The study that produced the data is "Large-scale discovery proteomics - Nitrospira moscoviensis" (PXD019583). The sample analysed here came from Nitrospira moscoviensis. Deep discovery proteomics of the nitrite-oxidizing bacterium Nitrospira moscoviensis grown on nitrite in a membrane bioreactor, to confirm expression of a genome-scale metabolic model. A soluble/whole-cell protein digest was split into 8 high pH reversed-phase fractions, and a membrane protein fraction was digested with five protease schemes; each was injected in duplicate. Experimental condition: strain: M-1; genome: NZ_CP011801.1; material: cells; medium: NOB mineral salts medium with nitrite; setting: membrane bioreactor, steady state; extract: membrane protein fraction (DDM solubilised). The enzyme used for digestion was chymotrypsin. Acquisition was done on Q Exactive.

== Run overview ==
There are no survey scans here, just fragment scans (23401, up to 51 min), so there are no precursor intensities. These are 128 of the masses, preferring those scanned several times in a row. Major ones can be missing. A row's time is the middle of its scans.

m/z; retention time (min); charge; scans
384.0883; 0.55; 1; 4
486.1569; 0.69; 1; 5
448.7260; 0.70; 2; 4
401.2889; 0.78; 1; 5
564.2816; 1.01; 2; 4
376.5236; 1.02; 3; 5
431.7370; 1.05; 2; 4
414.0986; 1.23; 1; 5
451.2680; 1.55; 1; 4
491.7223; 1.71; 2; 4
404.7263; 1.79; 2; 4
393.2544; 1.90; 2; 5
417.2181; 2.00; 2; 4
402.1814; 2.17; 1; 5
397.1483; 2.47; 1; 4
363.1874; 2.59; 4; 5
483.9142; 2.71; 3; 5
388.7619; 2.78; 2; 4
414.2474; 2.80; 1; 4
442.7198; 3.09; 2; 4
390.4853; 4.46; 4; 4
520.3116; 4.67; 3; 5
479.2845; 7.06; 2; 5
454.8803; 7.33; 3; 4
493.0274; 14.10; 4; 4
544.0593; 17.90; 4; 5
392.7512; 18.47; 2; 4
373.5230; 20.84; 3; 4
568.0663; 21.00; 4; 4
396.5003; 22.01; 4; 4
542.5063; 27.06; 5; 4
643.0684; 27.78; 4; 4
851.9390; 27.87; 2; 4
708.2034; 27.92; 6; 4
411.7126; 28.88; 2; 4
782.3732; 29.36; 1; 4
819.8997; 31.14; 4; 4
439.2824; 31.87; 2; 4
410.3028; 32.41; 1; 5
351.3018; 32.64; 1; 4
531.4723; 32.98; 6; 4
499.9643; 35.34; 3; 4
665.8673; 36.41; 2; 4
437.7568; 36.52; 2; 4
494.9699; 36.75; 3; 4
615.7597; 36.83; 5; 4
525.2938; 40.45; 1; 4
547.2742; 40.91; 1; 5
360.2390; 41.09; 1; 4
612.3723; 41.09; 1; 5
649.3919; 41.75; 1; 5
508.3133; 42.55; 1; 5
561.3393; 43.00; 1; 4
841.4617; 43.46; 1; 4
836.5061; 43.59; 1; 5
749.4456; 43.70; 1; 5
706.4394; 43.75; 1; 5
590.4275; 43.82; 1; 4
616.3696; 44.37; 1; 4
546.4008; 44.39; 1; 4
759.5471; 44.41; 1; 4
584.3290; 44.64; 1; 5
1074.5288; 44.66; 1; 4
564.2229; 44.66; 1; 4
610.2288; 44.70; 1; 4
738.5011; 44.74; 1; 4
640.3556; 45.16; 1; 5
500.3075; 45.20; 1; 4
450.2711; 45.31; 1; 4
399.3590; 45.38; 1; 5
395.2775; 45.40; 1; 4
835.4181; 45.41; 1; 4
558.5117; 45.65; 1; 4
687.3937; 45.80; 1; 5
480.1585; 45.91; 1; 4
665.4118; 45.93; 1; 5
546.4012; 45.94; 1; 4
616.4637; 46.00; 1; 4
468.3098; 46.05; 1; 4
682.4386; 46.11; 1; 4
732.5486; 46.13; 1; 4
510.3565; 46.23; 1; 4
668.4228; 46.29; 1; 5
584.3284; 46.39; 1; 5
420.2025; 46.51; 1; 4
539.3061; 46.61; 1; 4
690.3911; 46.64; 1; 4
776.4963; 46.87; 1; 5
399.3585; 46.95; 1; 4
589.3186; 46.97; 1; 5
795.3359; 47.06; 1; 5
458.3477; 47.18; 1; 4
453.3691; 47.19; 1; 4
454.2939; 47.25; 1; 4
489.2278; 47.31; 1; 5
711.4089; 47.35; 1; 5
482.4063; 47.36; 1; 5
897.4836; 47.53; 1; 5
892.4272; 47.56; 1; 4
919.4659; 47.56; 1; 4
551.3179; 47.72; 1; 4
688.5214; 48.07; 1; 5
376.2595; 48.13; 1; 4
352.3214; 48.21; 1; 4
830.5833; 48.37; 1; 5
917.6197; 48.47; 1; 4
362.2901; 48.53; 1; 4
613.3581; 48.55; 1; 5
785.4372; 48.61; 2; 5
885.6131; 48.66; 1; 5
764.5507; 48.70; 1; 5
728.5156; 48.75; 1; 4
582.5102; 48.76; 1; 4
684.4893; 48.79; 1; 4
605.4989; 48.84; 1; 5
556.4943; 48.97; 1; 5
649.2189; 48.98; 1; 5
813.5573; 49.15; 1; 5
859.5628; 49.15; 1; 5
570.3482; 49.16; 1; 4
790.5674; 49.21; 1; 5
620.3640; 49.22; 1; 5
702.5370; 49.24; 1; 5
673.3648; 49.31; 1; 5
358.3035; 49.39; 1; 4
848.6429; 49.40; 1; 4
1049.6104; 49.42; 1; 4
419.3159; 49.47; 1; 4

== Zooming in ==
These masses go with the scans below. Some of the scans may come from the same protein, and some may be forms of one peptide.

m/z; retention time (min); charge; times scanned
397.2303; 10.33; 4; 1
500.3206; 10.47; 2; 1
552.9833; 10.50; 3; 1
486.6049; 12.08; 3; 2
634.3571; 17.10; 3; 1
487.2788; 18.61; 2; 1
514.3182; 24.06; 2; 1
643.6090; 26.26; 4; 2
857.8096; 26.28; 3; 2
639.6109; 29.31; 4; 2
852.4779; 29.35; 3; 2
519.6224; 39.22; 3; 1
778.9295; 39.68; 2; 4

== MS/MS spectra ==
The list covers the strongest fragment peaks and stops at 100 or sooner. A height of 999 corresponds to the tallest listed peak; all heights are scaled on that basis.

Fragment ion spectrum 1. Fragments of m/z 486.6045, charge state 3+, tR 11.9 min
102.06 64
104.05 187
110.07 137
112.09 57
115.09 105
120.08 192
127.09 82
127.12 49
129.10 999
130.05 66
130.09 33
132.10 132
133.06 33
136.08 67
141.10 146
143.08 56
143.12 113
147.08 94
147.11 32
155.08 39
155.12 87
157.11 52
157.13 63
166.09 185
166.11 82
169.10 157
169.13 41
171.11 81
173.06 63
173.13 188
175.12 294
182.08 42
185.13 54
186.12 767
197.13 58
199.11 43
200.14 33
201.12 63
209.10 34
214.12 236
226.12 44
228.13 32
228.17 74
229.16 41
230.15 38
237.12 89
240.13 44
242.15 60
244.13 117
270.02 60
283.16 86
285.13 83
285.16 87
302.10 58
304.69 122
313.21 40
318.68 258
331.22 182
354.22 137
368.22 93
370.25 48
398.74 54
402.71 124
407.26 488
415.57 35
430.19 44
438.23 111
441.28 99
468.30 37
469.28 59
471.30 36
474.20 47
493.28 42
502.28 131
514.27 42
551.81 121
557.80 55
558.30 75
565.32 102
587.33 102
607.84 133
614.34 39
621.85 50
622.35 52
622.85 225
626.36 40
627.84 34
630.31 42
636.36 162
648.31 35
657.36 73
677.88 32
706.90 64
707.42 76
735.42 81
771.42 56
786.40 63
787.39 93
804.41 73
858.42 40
Peptide: NVAAVKAPGFGDRR (very strong)
What each peak is: 112.09 (Imm-R-NH3) | 120.08 (Imm-F) | 157.11 (y1-H2O) | 166.11 (y2++) | 175.12 (y1) | 186.12 (a2) | 214.12 (b2) | 226.12 (internal APG) | 242.15 (internal VAA) | 285.16 (b3) | 313.21 (y2-H2O) | 331.22 (y2) | 370.25 (internal AAVK) | 402.71 (y7++) | 415.57 (y12+++) | 438.23 (y8++) | 474.20 (internal PGFGD) | 502.28 (y9++) | 551.81 (y10++) | 587.33 (y11++) | 622.85 (y12++) | 786.40 (y7-H2O) | 787.39 (y7-NH3) | 804.41 (y7) | 858.42 (y8-NH3)

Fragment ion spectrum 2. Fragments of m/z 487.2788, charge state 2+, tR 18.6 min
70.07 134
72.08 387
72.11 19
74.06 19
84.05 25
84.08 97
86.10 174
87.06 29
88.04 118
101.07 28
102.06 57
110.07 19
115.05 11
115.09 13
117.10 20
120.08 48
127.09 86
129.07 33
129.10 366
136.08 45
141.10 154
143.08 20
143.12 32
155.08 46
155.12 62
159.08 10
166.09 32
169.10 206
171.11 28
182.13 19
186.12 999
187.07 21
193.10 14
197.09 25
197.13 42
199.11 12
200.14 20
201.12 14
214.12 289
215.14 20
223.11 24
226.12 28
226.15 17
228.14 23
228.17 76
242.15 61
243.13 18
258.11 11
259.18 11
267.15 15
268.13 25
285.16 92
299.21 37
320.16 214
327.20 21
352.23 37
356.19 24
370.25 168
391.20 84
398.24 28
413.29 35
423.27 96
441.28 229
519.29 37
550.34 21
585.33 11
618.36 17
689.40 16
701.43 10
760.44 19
Relative to scan 1, this peptide measures about 484.25 Da lighter. Shared peaks include scan 1's b2 and b3. Moved by the same mass: that scan's y7 to 320.16 (y3 here).
Peptide: NVAAVKAPGF (very strong)
What each peak is: 70.07 (Imm-P) | 72.08 (Imm-V) | 84.08 (Imm-K-NH3) | 87.06 (a1) | 115.09 (internal AA-CO) | 120.08 (Imm-F) | 127.09 (internal PG-CO) | 141.10 (internal AP-CO) | 143.08 (internal AA) | 143.12 (internal VA-CO) | 155.08 (internal PG) | 166.09 (y1) | 169.10 (internal AP) | 171.11 (internal VA) | 186.12 (a2) | 197.09 (b2-NH3) | 200.14 (internal KA) | 214.12 (b2) | 223.11 (y2) | 226.12 (internal APG) | 228.17 (internal VK) | 242.15 (internal VAA) | 267.15 (b3-H2O) | 268.13 (b3-NH3) | 285.16 (b3) | 299.21 (internal AVK) | 320.16 (y3) | 356.19 (b4) | 370.25 (internal AAVK) | 391.20 (y4) | 519.29 (y5) | 618.36 (y6) | 689.40 (y7) | 760.44 (y8)

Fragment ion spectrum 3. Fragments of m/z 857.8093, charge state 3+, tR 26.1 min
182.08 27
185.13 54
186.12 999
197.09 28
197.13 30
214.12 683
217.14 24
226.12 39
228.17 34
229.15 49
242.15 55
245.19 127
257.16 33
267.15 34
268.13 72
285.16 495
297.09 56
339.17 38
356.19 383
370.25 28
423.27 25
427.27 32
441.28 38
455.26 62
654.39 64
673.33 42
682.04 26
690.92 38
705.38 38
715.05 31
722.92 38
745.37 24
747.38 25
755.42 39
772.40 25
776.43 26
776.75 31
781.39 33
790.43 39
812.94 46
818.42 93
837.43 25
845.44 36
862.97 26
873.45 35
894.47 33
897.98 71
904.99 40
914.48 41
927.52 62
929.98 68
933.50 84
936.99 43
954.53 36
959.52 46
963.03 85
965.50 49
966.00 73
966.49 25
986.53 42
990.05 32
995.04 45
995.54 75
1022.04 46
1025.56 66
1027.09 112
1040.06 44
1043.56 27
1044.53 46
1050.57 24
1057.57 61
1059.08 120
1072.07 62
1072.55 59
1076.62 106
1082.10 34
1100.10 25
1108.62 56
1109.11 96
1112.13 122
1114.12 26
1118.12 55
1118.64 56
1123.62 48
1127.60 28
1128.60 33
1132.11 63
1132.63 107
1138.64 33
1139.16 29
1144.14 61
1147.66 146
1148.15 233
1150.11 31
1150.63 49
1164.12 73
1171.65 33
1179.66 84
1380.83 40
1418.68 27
Compared with scan 1, the neutral mass is about 1113.61 Da heavier. The peaks in common include that scan's b2 and b3. Moved by the same mass, divided by the ion's charge: scan 1's y2++ to 722.92 (y12++ here), y7++ to 959.52 (y17++ here), y8++ to 995.04 (y18++ here), y9++ to 1059.08 (y19++ here), y10++ to 1108.62 (y20++ here).
Peptide: NVAAVKAPGFGDRRKAM[+15.9949]LEDIAIL (very strong)
What each peak is: 185.13 (internal IA) | 186.12 (a2) | 197.09 (b2-NH3) | 214.12 (b2) | 226.12 (internal APG) | 228.17 (internal VK) | 242.15 (internal VAA) | 245.19 (y2) | 257.16 (a3) | 267.15 (b3-H2O) | 268.13 (b3-NH3) | 285.16 (b3) | 339.17 (b4-NH3) | 356.19 (b4) | 370.25 (internal AAVK) | 427.27 (a5) | 455.26 (b5) | 654.39 (b7) | 690.92 (y12-CH4SO++) | 722.92 (y12++) | 927.52 (y17-CH4SO++) | 933.50 (y8) | 959.52 (y17++) | 963.03 (y18-CH4SO++) | 986.53 (y9-H2O) | 995.04 (y18++) | 995.54 (b11-NH3) | 1027.09 (y19-CH4SO++) | 1050.57 (y19-NH3++) | 1059.08 (y19++) | 1072.07 (b20++) | 1076.62 (y20-CH4SO++) | 1100.10 (y20-NH3++) | 1108.62 (y20++) | 1109.11 (y20++ isotope) | 1112.13 (y21-CH4SO++) | 1127.60 (b12) | 1128.60 (b21++) | 1132.63 (y10) | 1144.14 (y21++) | 1147.66 (y22-CH4SO++) | 1148.15 (y22-CH4SO++ isotope) | 1164.12 (b22++) | 1179.66 (y22++) | 1380.83 (y12-CH4SO)

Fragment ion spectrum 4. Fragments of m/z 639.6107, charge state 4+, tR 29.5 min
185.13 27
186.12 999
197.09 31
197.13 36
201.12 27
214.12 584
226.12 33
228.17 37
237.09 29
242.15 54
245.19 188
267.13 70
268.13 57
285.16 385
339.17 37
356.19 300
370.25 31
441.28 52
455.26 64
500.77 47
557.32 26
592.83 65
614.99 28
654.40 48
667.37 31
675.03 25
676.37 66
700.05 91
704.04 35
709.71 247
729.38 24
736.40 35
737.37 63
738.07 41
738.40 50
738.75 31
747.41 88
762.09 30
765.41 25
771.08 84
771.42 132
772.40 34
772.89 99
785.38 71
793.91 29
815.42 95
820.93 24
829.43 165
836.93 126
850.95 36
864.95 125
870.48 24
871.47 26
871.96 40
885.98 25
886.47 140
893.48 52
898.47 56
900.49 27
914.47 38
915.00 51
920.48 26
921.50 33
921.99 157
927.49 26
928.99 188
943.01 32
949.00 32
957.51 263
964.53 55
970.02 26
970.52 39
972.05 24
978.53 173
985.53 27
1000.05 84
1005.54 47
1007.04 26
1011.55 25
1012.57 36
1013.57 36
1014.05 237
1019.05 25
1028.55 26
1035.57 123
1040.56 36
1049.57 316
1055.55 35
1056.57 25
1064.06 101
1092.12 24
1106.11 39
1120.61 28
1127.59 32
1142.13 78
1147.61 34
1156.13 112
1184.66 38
Compared with scan 3, the neutral mass is about 15.99 Da lighter. The peaks in common include scan 3's b2, b3, b4, b5, b7, b12 and y2. Shifted by that mass, divided by the ion's charge: scan 3's b20++ to 1064.06, b21++ to 1120.61, b22++ to 1156.13.
Peptide: NVAAVKAPGFGDRRKAMLEDIAIL (strong)
What each peak is: 185.13 (internal IA) | 186.12 (a2) | 197.09 (b2-NH3) | 214.12 (b2) | 226.12 (internal APG) | 228.17 (internal VK) | 242.15 (internal VAA) | 245.19 (y2) | 268.13 (b3-NH3) | 285.16 (b3) | 339.17 (b4-NH3) | 356.19 (b4) | 370.25 (internal AAVK) | 455.26 (b5) | 654.40 (b7) | 709.71 (b20+++) | 747.41 (b21+++) | 771.08 (b22+++) | 771.42 (b22+++ isotope) | 943.01 (y17-NH3++) | 978.53 (y18-NH3++) | 1012.57 (b11) | 1013.57 (b11 isotope) | 1055.55 (b20-NH3++) | 1064.06 (b20++) | 1092.12 (y20-NH3++) | 1120.61 (b21++) | 1127.59 (b12) | 1147.61 (b22-NH3++) | 1156.13 (b22++)

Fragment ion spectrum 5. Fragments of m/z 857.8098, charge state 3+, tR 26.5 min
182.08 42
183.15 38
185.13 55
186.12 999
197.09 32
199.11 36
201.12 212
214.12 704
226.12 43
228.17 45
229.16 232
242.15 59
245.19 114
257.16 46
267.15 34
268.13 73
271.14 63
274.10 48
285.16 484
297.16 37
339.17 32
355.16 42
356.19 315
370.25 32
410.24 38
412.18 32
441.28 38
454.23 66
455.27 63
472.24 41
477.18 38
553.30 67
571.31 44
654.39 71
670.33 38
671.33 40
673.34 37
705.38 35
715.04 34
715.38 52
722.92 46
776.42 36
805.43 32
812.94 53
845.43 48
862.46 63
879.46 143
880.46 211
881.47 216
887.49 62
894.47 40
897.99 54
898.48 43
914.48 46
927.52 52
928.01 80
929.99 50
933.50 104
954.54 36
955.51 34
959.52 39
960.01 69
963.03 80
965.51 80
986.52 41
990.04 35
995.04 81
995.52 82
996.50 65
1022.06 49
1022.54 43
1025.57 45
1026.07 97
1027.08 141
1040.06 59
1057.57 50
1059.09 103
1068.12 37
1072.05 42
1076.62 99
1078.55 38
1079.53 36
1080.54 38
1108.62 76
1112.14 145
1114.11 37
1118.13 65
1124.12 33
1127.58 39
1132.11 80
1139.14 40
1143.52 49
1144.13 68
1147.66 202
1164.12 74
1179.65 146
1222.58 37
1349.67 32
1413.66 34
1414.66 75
Same precursor as scan 3 and at about the same time. The peaks in common include scan 3's y8, y12++, y17++, y18++, y19++, y20++, y21++ and y22++.
Peptide: NVAAVKAPGFGDRRKAM[+15.9949]LEDIAIL (strong)
What each peak is: 185.13 (internal IA) | 186.12 (a2) | 197.09 (b2-NH3) | 214.12 (b2) | 226.12 (internal APG) | 228.17 (internal VK) | 242.15 (internal VAA) | 245.19 (y2) | 257.16 (a3) | 267.15 (b3-H2O) | 268.13 (b3-NH3) | 285.16 (b3) | 339.17 (b4-NH3) | 356.19 (b4) | 370.25 (internal AAVK) | 455.27 (b5) | 654.39 (b7) | 722.92 (y12++) | 927.52 (y17-CH4SO++) | 933.50 (y8) | 959.52 (y17++) | 960.01 (y17++ isotope) | 963.03 (y18-CH4SO++) | 986.52 (y9-H2O) | 995.04 (y18++) | 995.52 (b11-NH3) | 1027.08 (y19-CH4SO++) | 1059.09 (y19++) | 1072.05 (b20++) | 1076.62 (y20-CH4SO++) | 1108.62 (y20++) | 1112.14 (y21-CH4SO++) | 1127.58 (b12) | 1144.13 (y21++) | 1147.66 (y22-CH4SO++) | 1164.12 (b22++) | 1179.65 (y22++)

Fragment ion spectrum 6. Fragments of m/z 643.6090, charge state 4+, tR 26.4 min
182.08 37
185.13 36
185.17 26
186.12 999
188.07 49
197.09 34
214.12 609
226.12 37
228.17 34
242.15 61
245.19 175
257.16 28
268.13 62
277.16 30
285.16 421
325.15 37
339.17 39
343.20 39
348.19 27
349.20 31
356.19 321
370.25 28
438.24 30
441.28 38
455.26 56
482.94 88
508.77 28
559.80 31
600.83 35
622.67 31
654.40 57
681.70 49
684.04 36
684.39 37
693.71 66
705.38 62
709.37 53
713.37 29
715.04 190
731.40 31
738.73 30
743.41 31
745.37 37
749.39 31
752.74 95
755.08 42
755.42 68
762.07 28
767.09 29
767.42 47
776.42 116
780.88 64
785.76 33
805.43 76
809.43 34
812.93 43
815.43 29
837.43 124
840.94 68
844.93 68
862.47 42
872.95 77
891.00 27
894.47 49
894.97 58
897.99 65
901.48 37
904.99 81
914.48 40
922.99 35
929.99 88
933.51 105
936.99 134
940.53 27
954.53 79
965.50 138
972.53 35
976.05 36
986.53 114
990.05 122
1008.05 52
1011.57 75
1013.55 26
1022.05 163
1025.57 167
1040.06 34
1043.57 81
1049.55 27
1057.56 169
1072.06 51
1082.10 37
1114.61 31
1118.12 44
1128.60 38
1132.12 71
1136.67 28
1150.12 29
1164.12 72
Same neutral mass as scan 5, at another charge and at about the same time. The peaks in common include scan 5's b3, b4, b5, b7, b20++, b22++, y2 and y8.
Peptide: NVAAVKAPGFGDRRKAM[+15.9949]LEDIAIL (strong)
What each peak is: 185.13 (internal IA) | 186.12 (a2) | 197.09 (b2-NH3) | 214.12 (b2) | 226.12 (internal APG) | 228.17 (internal VK) | 242.15 (internal VAA) | 245.19 (y2) | 257.16 (a3) | 268.13 (b3-NH3) | 285.16 (b3) | 339.17 (b4-NH3) | 356.19 (b4) | 370.25 (internal AAVK) | 438.24 (b5-NH3) | 455.26 (b5) | 654.40 (b7) | 715.04 (b20+++) | 752.74 (b21+++) | 776.42 (b22+++) | 933.51 (y8) | 986.53 (y9-H2O) | 1072.06 (b20++) | 1114.61 (y10-H2O) | 1128.60 (b21++) | 1164.12 (b22++)

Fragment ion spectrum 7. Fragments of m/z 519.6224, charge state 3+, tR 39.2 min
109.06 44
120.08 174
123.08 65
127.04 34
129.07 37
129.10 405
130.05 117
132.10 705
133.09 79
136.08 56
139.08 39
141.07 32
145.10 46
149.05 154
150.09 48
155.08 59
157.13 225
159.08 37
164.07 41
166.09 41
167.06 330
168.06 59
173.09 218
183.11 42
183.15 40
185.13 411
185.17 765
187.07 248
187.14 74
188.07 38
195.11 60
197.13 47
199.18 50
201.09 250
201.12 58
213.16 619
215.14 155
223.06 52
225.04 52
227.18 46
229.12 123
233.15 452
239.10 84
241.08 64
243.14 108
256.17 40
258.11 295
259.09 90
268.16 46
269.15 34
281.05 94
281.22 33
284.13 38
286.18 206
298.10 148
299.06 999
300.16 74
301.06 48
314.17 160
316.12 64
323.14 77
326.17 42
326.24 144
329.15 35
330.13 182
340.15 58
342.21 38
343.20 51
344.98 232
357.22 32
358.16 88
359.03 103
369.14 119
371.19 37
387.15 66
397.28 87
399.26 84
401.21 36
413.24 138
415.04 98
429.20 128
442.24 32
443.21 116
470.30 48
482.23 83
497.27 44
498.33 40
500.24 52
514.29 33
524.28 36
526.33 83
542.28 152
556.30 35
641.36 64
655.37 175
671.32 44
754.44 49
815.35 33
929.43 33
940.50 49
Peptide: VIIAEEVEGEALATL (very strong)
What each peak is: 132.10 (y1) | 185.17 (a2) | 213.16 (b2) | 215.14 (y2-H2O) | 233.15 (y2) | 256.17 (internal ALA) | 258.11 (internal GEA) | 286.18 (y3-H2O) | 298.10 (internal EGE-H2O) | 314.17 (internal IAE) | 316.12 (internal EGE) | 326.24 (b3) | 330.13 (internal AEE) | 340.15 (internal EEV-H2O) | 357.22 (internal ALAT) | 358.16 (internal EEV) | 371.19 (internal GEAL) | 387.15 (internal EGEA) | 397.28 (b4) | 399.26 (y4-H2O) | 429.20 (internal AEEV) | 443.21 (internal IAEE) | 470.30 (y5-H2O) | 498.33 (a5) | 526.33 (b5) | 655.37 (b6) | 754.44 (b7) | 940.50 (b9)

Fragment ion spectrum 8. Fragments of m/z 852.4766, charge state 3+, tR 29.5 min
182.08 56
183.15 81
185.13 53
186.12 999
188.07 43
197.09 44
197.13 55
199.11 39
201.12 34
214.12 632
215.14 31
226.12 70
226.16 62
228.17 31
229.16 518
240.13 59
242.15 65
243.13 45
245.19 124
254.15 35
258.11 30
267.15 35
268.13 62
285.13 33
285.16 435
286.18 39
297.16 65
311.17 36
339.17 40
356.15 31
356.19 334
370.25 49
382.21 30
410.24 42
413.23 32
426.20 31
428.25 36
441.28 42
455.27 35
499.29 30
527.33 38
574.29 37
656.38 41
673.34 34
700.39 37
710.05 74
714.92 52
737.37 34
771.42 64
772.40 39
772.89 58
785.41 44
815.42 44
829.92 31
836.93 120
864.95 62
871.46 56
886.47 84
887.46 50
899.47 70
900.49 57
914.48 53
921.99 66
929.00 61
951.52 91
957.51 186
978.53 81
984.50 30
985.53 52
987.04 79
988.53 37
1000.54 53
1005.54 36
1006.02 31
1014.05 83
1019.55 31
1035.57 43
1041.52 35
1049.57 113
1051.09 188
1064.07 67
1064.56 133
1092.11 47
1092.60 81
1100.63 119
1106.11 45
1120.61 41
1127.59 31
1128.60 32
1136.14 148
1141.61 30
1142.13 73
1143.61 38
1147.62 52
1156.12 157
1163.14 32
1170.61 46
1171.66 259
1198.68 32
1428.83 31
The same neutral mass as scan 4, at another charge and at about the same time. Shared peaks include scan 4's b3, b4, b5, b12, b20++, b21++, b22++ and y2.
Peptide: NVAAVKAPGFGDRRKAMLEDIAIL (strong)
What each peak is: 185.13 (internal IA) | 186.12 (a2) | 197.09 (b2-NH3) | 214.12 (b2) | 215.14 (internal LE-CO) | 226.12 (internal APG) | 228.17 (internal VK) | 242.15 (internal VAA) | 243.13 (internal LE) | 245.19 (y2) | 267.15 (b3-H2O) | 268.13 (b3-NH3) | 285.16 (b3) | 339.17 (b4-NH3) | 356.19 (b4) | 370.25 (internal AAVK) | 455.27 (b5) | 714.92 (y12++) | 951.52 (y17++) | 978.53 (y18-NH3++) | 987.04 (y18++) | 988.53 (y9) | 1051.09 (y19++) | 1064.07 (b20++) | 1064.56 (b20++ isotope) | 1092.11 (y20-NH3++) | 1092.60 (y20-NH3++ isotope) | 1100.63 (y20++) | 1120.61 (b21++) | 1127.59 (b12) | 1128.60 (b12 isotope) | 1136.14 (y21++) | 1147.62 (b22-NH3++) | 1156.12 (b22++) | 1163.14 (y22-NH3++) | 1171.66 (y22++) | 1428.83 (y12)

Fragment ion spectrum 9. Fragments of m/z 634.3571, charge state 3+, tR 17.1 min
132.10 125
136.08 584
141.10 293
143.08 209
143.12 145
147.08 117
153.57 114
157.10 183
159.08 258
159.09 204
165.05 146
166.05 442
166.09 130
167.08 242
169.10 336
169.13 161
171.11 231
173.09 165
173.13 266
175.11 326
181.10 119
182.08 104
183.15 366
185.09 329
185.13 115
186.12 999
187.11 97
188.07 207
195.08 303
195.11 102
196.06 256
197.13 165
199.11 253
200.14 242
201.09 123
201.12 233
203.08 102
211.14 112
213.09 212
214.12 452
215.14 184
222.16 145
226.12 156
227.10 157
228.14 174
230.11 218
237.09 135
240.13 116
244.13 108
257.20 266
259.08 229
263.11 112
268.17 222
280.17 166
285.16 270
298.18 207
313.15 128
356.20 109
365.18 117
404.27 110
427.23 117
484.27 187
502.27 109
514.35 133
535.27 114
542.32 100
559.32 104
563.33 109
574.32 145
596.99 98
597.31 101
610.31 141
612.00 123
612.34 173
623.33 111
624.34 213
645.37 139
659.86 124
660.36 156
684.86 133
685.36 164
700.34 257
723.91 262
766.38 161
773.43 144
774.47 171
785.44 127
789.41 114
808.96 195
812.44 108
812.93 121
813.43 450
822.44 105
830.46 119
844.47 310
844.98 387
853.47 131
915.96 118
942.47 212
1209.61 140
Relative to scan 1, this peptide measures about 443.26 Da heavier. Shared peaks include that scan's b2 and b3. Shifted by that mass, divided by the ion's charge: that scan's y7++ to 624.34 (y11++ here), y8++ to 659.86 (y12++ here), y9++ to 723.91 (y13++ here), y10++ to 773.43 (y14++ here), y11++ to 808.96 (y15++ here).
Peptide: NVAAVKAPGFGDRRKAML (strong)
What each peak is: 132.10 (y1) | 186.12 (a2) | 214.12 (b2) | 285.16 (b3) | 356.20 (b4) | 624.34 (y11++) | 659.86 (y12++) | 660.36 (y12++ isotope) | 723.91 (y13++) | 773.43 (y14++) | 808.96 (y15++) | 844.47 (y16++) | 844.98 (y16++ isotope)

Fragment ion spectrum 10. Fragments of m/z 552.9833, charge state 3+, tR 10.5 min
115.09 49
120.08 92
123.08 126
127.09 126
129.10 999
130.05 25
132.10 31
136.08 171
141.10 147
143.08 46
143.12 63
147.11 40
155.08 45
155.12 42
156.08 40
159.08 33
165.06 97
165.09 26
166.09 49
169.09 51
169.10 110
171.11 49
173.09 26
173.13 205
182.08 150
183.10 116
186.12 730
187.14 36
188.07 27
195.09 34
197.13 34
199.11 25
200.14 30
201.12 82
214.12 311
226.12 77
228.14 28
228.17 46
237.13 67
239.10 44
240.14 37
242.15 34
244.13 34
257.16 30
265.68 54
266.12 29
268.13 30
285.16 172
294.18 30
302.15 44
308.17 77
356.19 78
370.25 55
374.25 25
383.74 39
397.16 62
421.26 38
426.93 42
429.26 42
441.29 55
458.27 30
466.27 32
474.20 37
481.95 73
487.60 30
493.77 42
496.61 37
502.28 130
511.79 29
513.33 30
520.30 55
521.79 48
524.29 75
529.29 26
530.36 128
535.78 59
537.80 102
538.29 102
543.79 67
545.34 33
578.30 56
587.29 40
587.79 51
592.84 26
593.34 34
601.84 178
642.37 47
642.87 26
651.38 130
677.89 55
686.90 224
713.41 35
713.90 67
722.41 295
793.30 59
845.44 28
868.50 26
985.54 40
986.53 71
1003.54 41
Against scan 1, the neutral mass is about 199.14 Da heavier. Recurring here: scan 1's b2 and b3. Moved by the same mass, divided by the ion's charge: that scan's y1 to 374.25 (y3 here), y2 to 530.36 (y4 here), y2++ to 265.68 (y4++ here), y7 to 1003.54 (y9 here), y7++ to 502.28 (y9++ here).
Peptide: NVAAVKAPGFGDRRKA (very strong)
What each peak is: 115.09 (internal AA-CO) | 120.08 (Imm-F) | 127.09 (internal PG-CO) | 141.10 (internal AP-CO) | 143.08 (internal AA) | 143.12 (internal VA-CO) | 155.08 (internal PG) | 169.10 (internal AP) | 171.11 (internal VA) | 186.12 (a2) | 200.14 (y2-H2O) | 201.12 (y2-NH3) | 214.12 (b2) | 226.12 (internal APG) | 228.17 (internal VK) | 242.15 (internal VAA) | 257.16 (a3) | 265.68 (y4++) | 268.13 (b3-NH3) | 285.16 (b3) | 302.15 (internal PGF) | 356.19 (b4) | 370.25 (internal AAVK) | 374.25 (y3) | 458.27 (y13+++) | 474.20 (internal PGFGD) | 481.95 (y14+++) | 493.77 (y9-NH3++) | 502.28 (y9++) | 513.33 (y4-NH3) | 529.29 (y10-NH3++) | 530.36 (y4) | 537.80 (y10++) | 538.29 (y10++ isotope) | 592.84 (y11-H2O++) | 593.34 (y11-H2O++ isotope) | 601.84 (y11++) | 642.37 (y12-H2O++) | 642.87 (y12-NH3++) | 651.38 (y12++) | 677.89 (y13-H2O++) | 686.90 (y13++) | 713.41 (y14-H2O++) | 713.90 (y14-NH3++) | 722.41 (y14++) | 985.54 (y9-H2O) | 986.53 (y9-NH3) | 1003.54 (y9)

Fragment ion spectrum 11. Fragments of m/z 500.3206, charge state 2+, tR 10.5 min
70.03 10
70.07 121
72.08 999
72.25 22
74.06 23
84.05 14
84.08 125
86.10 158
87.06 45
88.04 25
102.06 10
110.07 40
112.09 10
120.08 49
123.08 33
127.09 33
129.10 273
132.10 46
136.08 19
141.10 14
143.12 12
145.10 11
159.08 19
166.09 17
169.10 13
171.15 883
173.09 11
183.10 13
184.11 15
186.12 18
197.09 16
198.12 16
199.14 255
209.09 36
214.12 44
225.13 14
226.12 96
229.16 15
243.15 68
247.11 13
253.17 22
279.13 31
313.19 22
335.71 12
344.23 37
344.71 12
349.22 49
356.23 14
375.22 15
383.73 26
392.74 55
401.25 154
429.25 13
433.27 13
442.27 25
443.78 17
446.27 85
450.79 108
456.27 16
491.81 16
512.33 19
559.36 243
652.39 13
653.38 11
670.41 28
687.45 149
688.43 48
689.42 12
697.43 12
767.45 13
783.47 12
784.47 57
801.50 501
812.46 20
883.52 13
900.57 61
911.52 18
Peptide: VVNKLRGTL (very strong)
What each peak is: 72.08 (Imm-V) | 74.06 (Imm-T) | 84.08 (Imm-K-NH3) | 86.10 (Imm-L/I) | 87.06 (Imm-N) | 112.09 (Imm-R-NH3) | 132.10 (y1) | 159.08 (internal GT) | 171.15 (a2) | 186.12 (internal VN-CO) | 199.14 (b2) | 214.12 (internal VN) | 243.15 (internal NK) | 313.19 (b3) | 344.23 (y6++) | 356.23 (internal NKL) | 392.74 (y7-NH3++) | 401.25 (y7++) | 429.25 (y4-NH3) | 442.27 (y8-NH3++) | 446.27 (y4) | 450.79 (y8++) | 491.81 (precursor-NH3++) | 512.33 (internal NKLR) | 559.36 (y5) | 687.45 (y6) | 784.47 (y7-NH3) | 801.50 (y7) | 900.57 (y8)

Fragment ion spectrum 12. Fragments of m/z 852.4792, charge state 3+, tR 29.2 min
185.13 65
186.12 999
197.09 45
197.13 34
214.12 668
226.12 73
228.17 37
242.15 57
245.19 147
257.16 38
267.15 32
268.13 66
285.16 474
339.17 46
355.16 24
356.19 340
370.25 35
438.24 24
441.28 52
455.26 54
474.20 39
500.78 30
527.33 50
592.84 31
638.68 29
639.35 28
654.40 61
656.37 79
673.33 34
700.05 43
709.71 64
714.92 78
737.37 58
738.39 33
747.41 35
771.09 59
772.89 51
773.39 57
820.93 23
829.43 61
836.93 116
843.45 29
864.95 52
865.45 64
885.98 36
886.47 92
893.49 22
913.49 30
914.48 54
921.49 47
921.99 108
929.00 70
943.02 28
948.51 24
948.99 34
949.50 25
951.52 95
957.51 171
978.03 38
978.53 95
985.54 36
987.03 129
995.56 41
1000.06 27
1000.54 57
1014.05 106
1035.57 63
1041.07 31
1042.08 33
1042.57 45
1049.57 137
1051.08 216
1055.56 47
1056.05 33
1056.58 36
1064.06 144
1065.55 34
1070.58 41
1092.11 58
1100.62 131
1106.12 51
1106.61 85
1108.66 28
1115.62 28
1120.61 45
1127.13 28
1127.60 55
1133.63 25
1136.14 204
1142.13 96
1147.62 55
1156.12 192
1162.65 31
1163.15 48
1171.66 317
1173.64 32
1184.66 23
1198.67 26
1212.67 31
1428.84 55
Same neutral mass as scan 4, in a different charge state and at about the same time. The peaks in common include scan 4's b3, b4, b5, b7, b20++, b21++, b22++ and y2.
Peptide: NVAAVKAPGFGDRRKAMLEDIAIL (strong)
What each peak is: 185.13 (internal IA) | 186.12 (a2) | 197.09 (b2-NH3) | 214.12 (b2) | 226.12 (internal APG) | 228.17 (internal VK) | 242.15 (internal VAA) | 245.19 (y2) | 257.16 (a3) | 267.15 (b3-H2O) | 268.13 (b3-NH3) | 285.16 (b3) | 339.17 (b4-NH3) | 356.19 (b4) | 370.25 (internal AAVK) | 438.24 (b5-NH3) | 455.26 (b5) | 474.20 (internal PGFGD) | 654.40 (b7) | 714.92 (y12++) | 951.52 (y17++) | 978.03 (y18-H2O++) | 978.53 (y18-NH3++) | 987.03 (y18++) | 1042.08 (y19-H2O++) | 1042.57 (y19-NH3++) | 1051.08 (y19++) | 1055.56 (b20-NH3++) | 1064.06 (b20++) | 1092.11 (y20-NH3++) | 1100.62 (y20++) | 1120.61 (b21++) | 1127.13 (y21-H2O++) | 1136.14 (y21++) | 1147.62 (b22-NH3++) | 1156.12 (b22++) | 1162.65 (y22-H2O++) | 1163.15 (y22-NH3++) | 1171.66 (y22++) | 1212.67 (b23++) | 1428.84 (y12)

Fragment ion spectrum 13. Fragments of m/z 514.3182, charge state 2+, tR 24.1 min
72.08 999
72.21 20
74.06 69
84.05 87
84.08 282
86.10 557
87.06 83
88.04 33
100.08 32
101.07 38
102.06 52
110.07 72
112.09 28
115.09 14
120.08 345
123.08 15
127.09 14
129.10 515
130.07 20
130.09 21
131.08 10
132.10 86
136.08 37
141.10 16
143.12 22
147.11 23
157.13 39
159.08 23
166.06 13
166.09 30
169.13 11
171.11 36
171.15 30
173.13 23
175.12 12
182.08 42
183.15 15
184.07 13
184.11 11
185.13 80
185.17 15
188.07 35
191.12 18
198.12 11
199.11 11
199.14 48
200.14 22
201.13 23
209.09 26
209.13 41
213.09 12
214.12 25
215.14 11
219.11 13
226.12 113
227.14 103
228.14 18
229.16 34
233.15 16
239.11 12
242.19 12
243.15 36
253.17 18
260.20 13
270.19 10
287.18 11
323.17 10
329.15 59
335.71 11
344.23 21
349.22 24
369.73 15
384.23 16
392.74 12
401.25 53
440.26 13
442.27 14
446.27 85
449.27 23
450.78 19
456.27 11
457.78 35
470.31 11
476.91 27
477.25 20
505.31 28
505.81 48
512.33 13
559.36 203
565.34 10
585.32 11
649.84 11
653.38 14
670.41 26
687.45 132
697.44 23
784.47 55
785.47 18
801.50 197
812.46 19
Compared with scan 11, this peptide measures about 28.00 Da heavier. The peaks in common include that scan's y1, y4, y5, y6, y6++, y7, y7++ and y8++. Shifted by that mass: scan 11's b2 to 227.14.
Peptide: [+27.9949]-VVNKLRGTL (strong)
What each peak is: 72.08 (Imm-V) | 74.06 (Imm-T) | 84.08 (Imm-K-NH3) | 86.10 (Imm-L/I) | 87.06 (Imm-N) | 100.08 (a1) | 112.09 (Imm-R-NH3) | 131.08 (internal GT-CO) | 132.10 (y1) | 159.08 (internal GT) | 199.14 (a2) | 209.13 (b2-H2O) | 214.12 (internal VN) | 215.14 (y2-H2O) | 227.14 (b2) | 233.15 (y2) | 242.19 (internal KL) | 243.15 (internal NK) | 270.19 (internal LR) | 323.17 (b3-H2O) | 344.23 (y6++) | 369.73 (b6++) | 392.74 (y7-NH3++) | 401.25 (y7++) | 440.26 (b8-NH3++) | 442.27 (y8-NH3++) | 446.27 (y4) | 450.78 (y8++) | 505.31 (precursor-H2O++) | 505.81 (precursor-NH3++) | 512.33 (internal NKLR) | 559.36 (y5) | 565.34 (b5-NH3) | 687.45 (y6) | 784.47 (y7-NH3) | 801.50 (y7)

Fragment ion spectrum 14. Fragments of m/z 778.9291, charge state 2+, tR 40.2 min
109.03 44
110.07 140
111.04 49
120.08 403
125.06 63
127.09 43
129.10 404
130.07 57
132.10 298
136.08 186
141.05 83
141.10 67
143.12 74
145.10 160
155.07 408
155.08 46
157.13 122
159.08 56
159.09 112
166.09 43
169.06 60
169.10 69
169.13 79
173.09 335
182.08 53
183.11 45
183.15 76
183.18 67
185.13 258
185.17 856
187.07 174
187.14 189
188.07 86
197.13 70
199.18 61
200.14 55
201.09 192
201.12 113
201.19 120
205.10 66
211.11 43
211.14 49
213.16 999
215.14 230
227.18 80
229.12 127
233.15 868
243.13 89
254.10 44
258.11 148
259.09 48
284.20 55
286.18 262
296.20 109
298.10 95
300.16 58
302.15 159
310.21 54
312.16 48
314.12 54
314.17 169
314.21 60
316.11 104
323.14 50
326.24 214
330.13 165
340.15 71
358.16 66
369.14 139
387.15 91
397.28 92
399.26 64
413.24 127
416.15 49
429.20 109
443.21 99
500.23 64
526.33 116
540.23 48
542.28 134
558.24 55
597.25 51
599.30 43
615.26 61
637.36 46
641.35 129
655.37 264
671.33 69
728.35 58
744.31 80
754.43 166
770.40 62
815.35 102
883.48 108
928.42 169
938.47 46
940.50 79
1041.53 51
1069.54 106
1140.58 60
Same neutral mass as scan 7, at another charge. Shared peaks include that scan's b3, b4, b5, b6, b7, b9, y1 and y2.
Peptide: VIIAEEVEGEALATL (very strong)
What each peak is: 132.10 (y1) | 185.17 (a2) | 213.16 (b2) | 215.14 (y2-H2O) | 233.15 (y2) | 258.11 (internal GEA) | 286.18 (y3-H2O) | 298.10 (internal EGE-H2O) | 314.17 (internal IAE) | 316.11 (internal EGE) | 326.24 (b3) | 330.13 (internal AEE) | 358.16 (internal EEV) | 387.15 (internal EGEA) | 397.28 (b4) | 399.26 (y4-H2O) | 429.20 (internal AEEV) | 443.21 (internal IAEE) | 526.33 (b5) | 637.36 (b6-H2O) | 655.37 (b6) | 754.43 (b7) | 883.48 (b8) | 940.50 (b9) | 1069.54 (b10) | 1140.58 (b11)

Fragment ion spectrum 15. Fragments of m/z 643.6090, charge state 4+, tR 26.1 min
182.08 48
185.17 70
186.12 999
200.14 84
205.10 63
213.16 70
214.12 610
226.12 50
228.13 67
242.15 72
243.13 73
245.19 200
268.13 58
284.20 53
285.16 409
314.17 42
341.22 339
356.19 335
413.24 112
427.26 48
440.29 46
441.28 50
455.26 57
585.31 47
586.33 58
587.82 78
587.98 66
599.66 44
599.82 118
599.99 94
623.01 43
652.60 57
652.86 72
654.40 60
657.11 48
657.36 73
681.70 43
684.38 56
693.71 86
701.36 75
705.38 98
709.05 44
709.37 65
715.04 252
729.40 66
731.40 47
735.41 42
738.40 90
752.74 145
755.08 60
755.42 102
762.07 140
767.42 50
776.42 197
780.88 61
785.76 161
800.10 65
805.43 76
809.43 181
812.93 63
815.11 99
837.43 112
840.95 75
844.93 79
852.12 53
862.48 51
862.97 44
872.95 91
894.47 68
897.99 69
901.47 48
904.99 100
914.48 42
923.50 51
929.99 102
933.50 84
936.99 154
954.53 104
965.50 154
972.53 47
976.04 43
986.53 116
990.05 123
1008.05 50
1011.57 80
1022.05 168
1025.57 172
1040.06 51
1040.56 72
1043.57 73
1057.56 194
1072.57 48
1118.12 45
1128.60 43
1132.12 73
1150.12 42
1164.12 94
Same precursor as scan 6 and at about the same time. The peaks in common include scan 6's b7, b20+++, b21++, b21+++, b22++, b22+++, y2 and y8.
Peptide: NVAAVKAPGFGDRRKAM[+15.9949]LEDIAIL (strong)
What each peak is: 186.12 (a2) | 214.12 (b2) | 226.12 (internal APG) | 242.15 (internal VAA) | 245.19 (y2) | 268.13 (b3-NH3) | 285.16 (b3) | 341.22 (internal VAAV) | 356.19 (b4) | 413.24 (internal DIAI) | 455.26 (b5) | 654.40 (b7) | 715.04 (b20+++) | 752.74 (b21+++) | 776.42 (b22+++) | 933.50 (y8) | 986.53 (y9-H2O) | 1128.60 (b21++) | 1164.12 (b22++)

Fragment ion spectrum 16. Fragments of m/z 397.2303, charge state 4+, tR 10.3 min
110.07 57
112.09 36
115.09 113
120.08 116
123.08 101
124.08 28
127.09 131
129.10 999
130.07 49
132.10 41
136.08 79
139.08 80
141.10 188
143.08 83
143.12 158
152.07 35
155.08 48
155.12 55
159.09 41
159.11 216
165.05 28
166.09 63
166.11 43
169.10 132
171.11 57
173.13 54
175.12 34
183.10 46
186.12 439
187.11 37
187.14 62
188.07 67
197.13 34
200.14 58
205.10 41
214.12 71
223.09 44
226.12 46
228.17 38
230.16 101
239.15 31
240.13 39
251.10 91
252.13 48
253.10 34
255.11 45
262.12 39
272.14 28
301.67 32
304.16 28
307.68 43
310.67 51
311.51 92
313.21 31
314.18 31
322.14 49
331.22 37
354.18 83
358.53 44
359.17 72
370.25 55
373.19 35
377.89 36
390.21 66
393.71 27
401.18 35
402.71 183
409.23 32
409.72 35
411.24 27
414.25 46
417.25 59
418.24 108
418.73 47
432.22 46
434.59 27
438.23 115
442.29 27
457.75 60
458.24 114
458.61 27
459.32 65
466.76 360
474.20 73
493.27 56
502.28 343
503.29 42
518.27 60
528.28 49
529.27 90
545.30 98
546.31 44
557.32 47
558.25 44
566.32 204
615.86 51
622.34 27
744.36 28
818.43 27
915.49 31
Compared with scan 10, this peptide measures about 71.04 Da lighter. Recurring here: that scan's b2. Shifted by that mass, divided by the ion's charge: scan 10's y4 to 459.32 (y3 here), y4++ to 230.16 (y3++ here), y9++ to 466.76 (y8++ here), y10++ to 502.28 (y9++ here), y11++ to 566.32 (y10++ here).
Peptide: NVAAVKAPGFGDRRK (very strong)
What each peak is: 112.09 (Imm-R-NH3) | 120.08 (Imm-F) | 129.10 (y1-H2O) | 186.12 (a2) | 214.12 (b2) | 226.12 (internal APG) | 230.16 (y3++) | 262.12 (internal GFG) | 311.51 (y8+++) | 370.25 (internal AAVK) | 373.19 (internal APGF) | 377.89 (y10+++) | 409.23 (y7-H2O++) | 409.72 (y7-NH3++) | 418.24 (y7++) | 434.59 (y12+++) | 442.29 (y3-NH3) | 457.75 (y8-H2O++) | 458.24 (y8-NH3++) | 459.32 (y3) | 466.76 (y8++) | 474.20 (internal PGFGD) | 493.27 (y9-H2O++) | 502.28 (y9++) | 557.32 (y4-NH3) | 566.32 (y10++) | 615.86 (y11++) | 818.43 (y7-NH3) | 915.49 (y8-NH3)

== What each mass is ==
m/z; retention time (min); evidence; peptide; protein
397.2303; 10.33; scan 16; NVAAVKAPGFGDRRK; groEL
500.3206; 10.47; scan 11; VVNKLRGTL; groEL
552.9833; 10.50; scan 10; NVAAVKAPGFGDRRKA; groEL
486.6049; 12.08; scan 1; NVAAVKAPGFGDRR; groEL
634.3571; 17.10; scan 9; NVAAVKAPGFGDRRKAML; groEL
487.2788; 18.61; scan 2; NVAAVKAPGF; groEL
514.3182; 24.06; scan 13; [+27.9949]-VVNKLRGTL; groEL
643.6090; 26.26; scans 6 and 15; NVAAVKAPGFGDRRKAM[+15.9949]LEDIAIL; groEL
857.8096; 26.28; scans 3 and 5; NVAAVKAPGFGDRRKAM[+15.9949]LEDIAIL; groEL
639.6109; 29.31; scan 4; NVAAVKAPGFGDRRKAMLEDIAIL; groEL
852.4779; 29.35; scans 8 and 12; NVAAVKAPGFGDRRKAMLEDIAIL; groEL
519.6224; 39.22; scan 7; VIIAEEVEGEALATL; groEL
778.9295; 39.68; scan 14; VIIAEEVEGEALATL; groEL

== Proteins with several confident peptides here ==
- Scans 1, 2, 3, 4, 5, 6, 7, 8, 9, 10, 11, 12, 13, 14, 15 and 16: 8 peptides of Chaperonin GroEL (groEL, A0A0K2G9S5). These scans cover residues 247-294 of its 545 residues.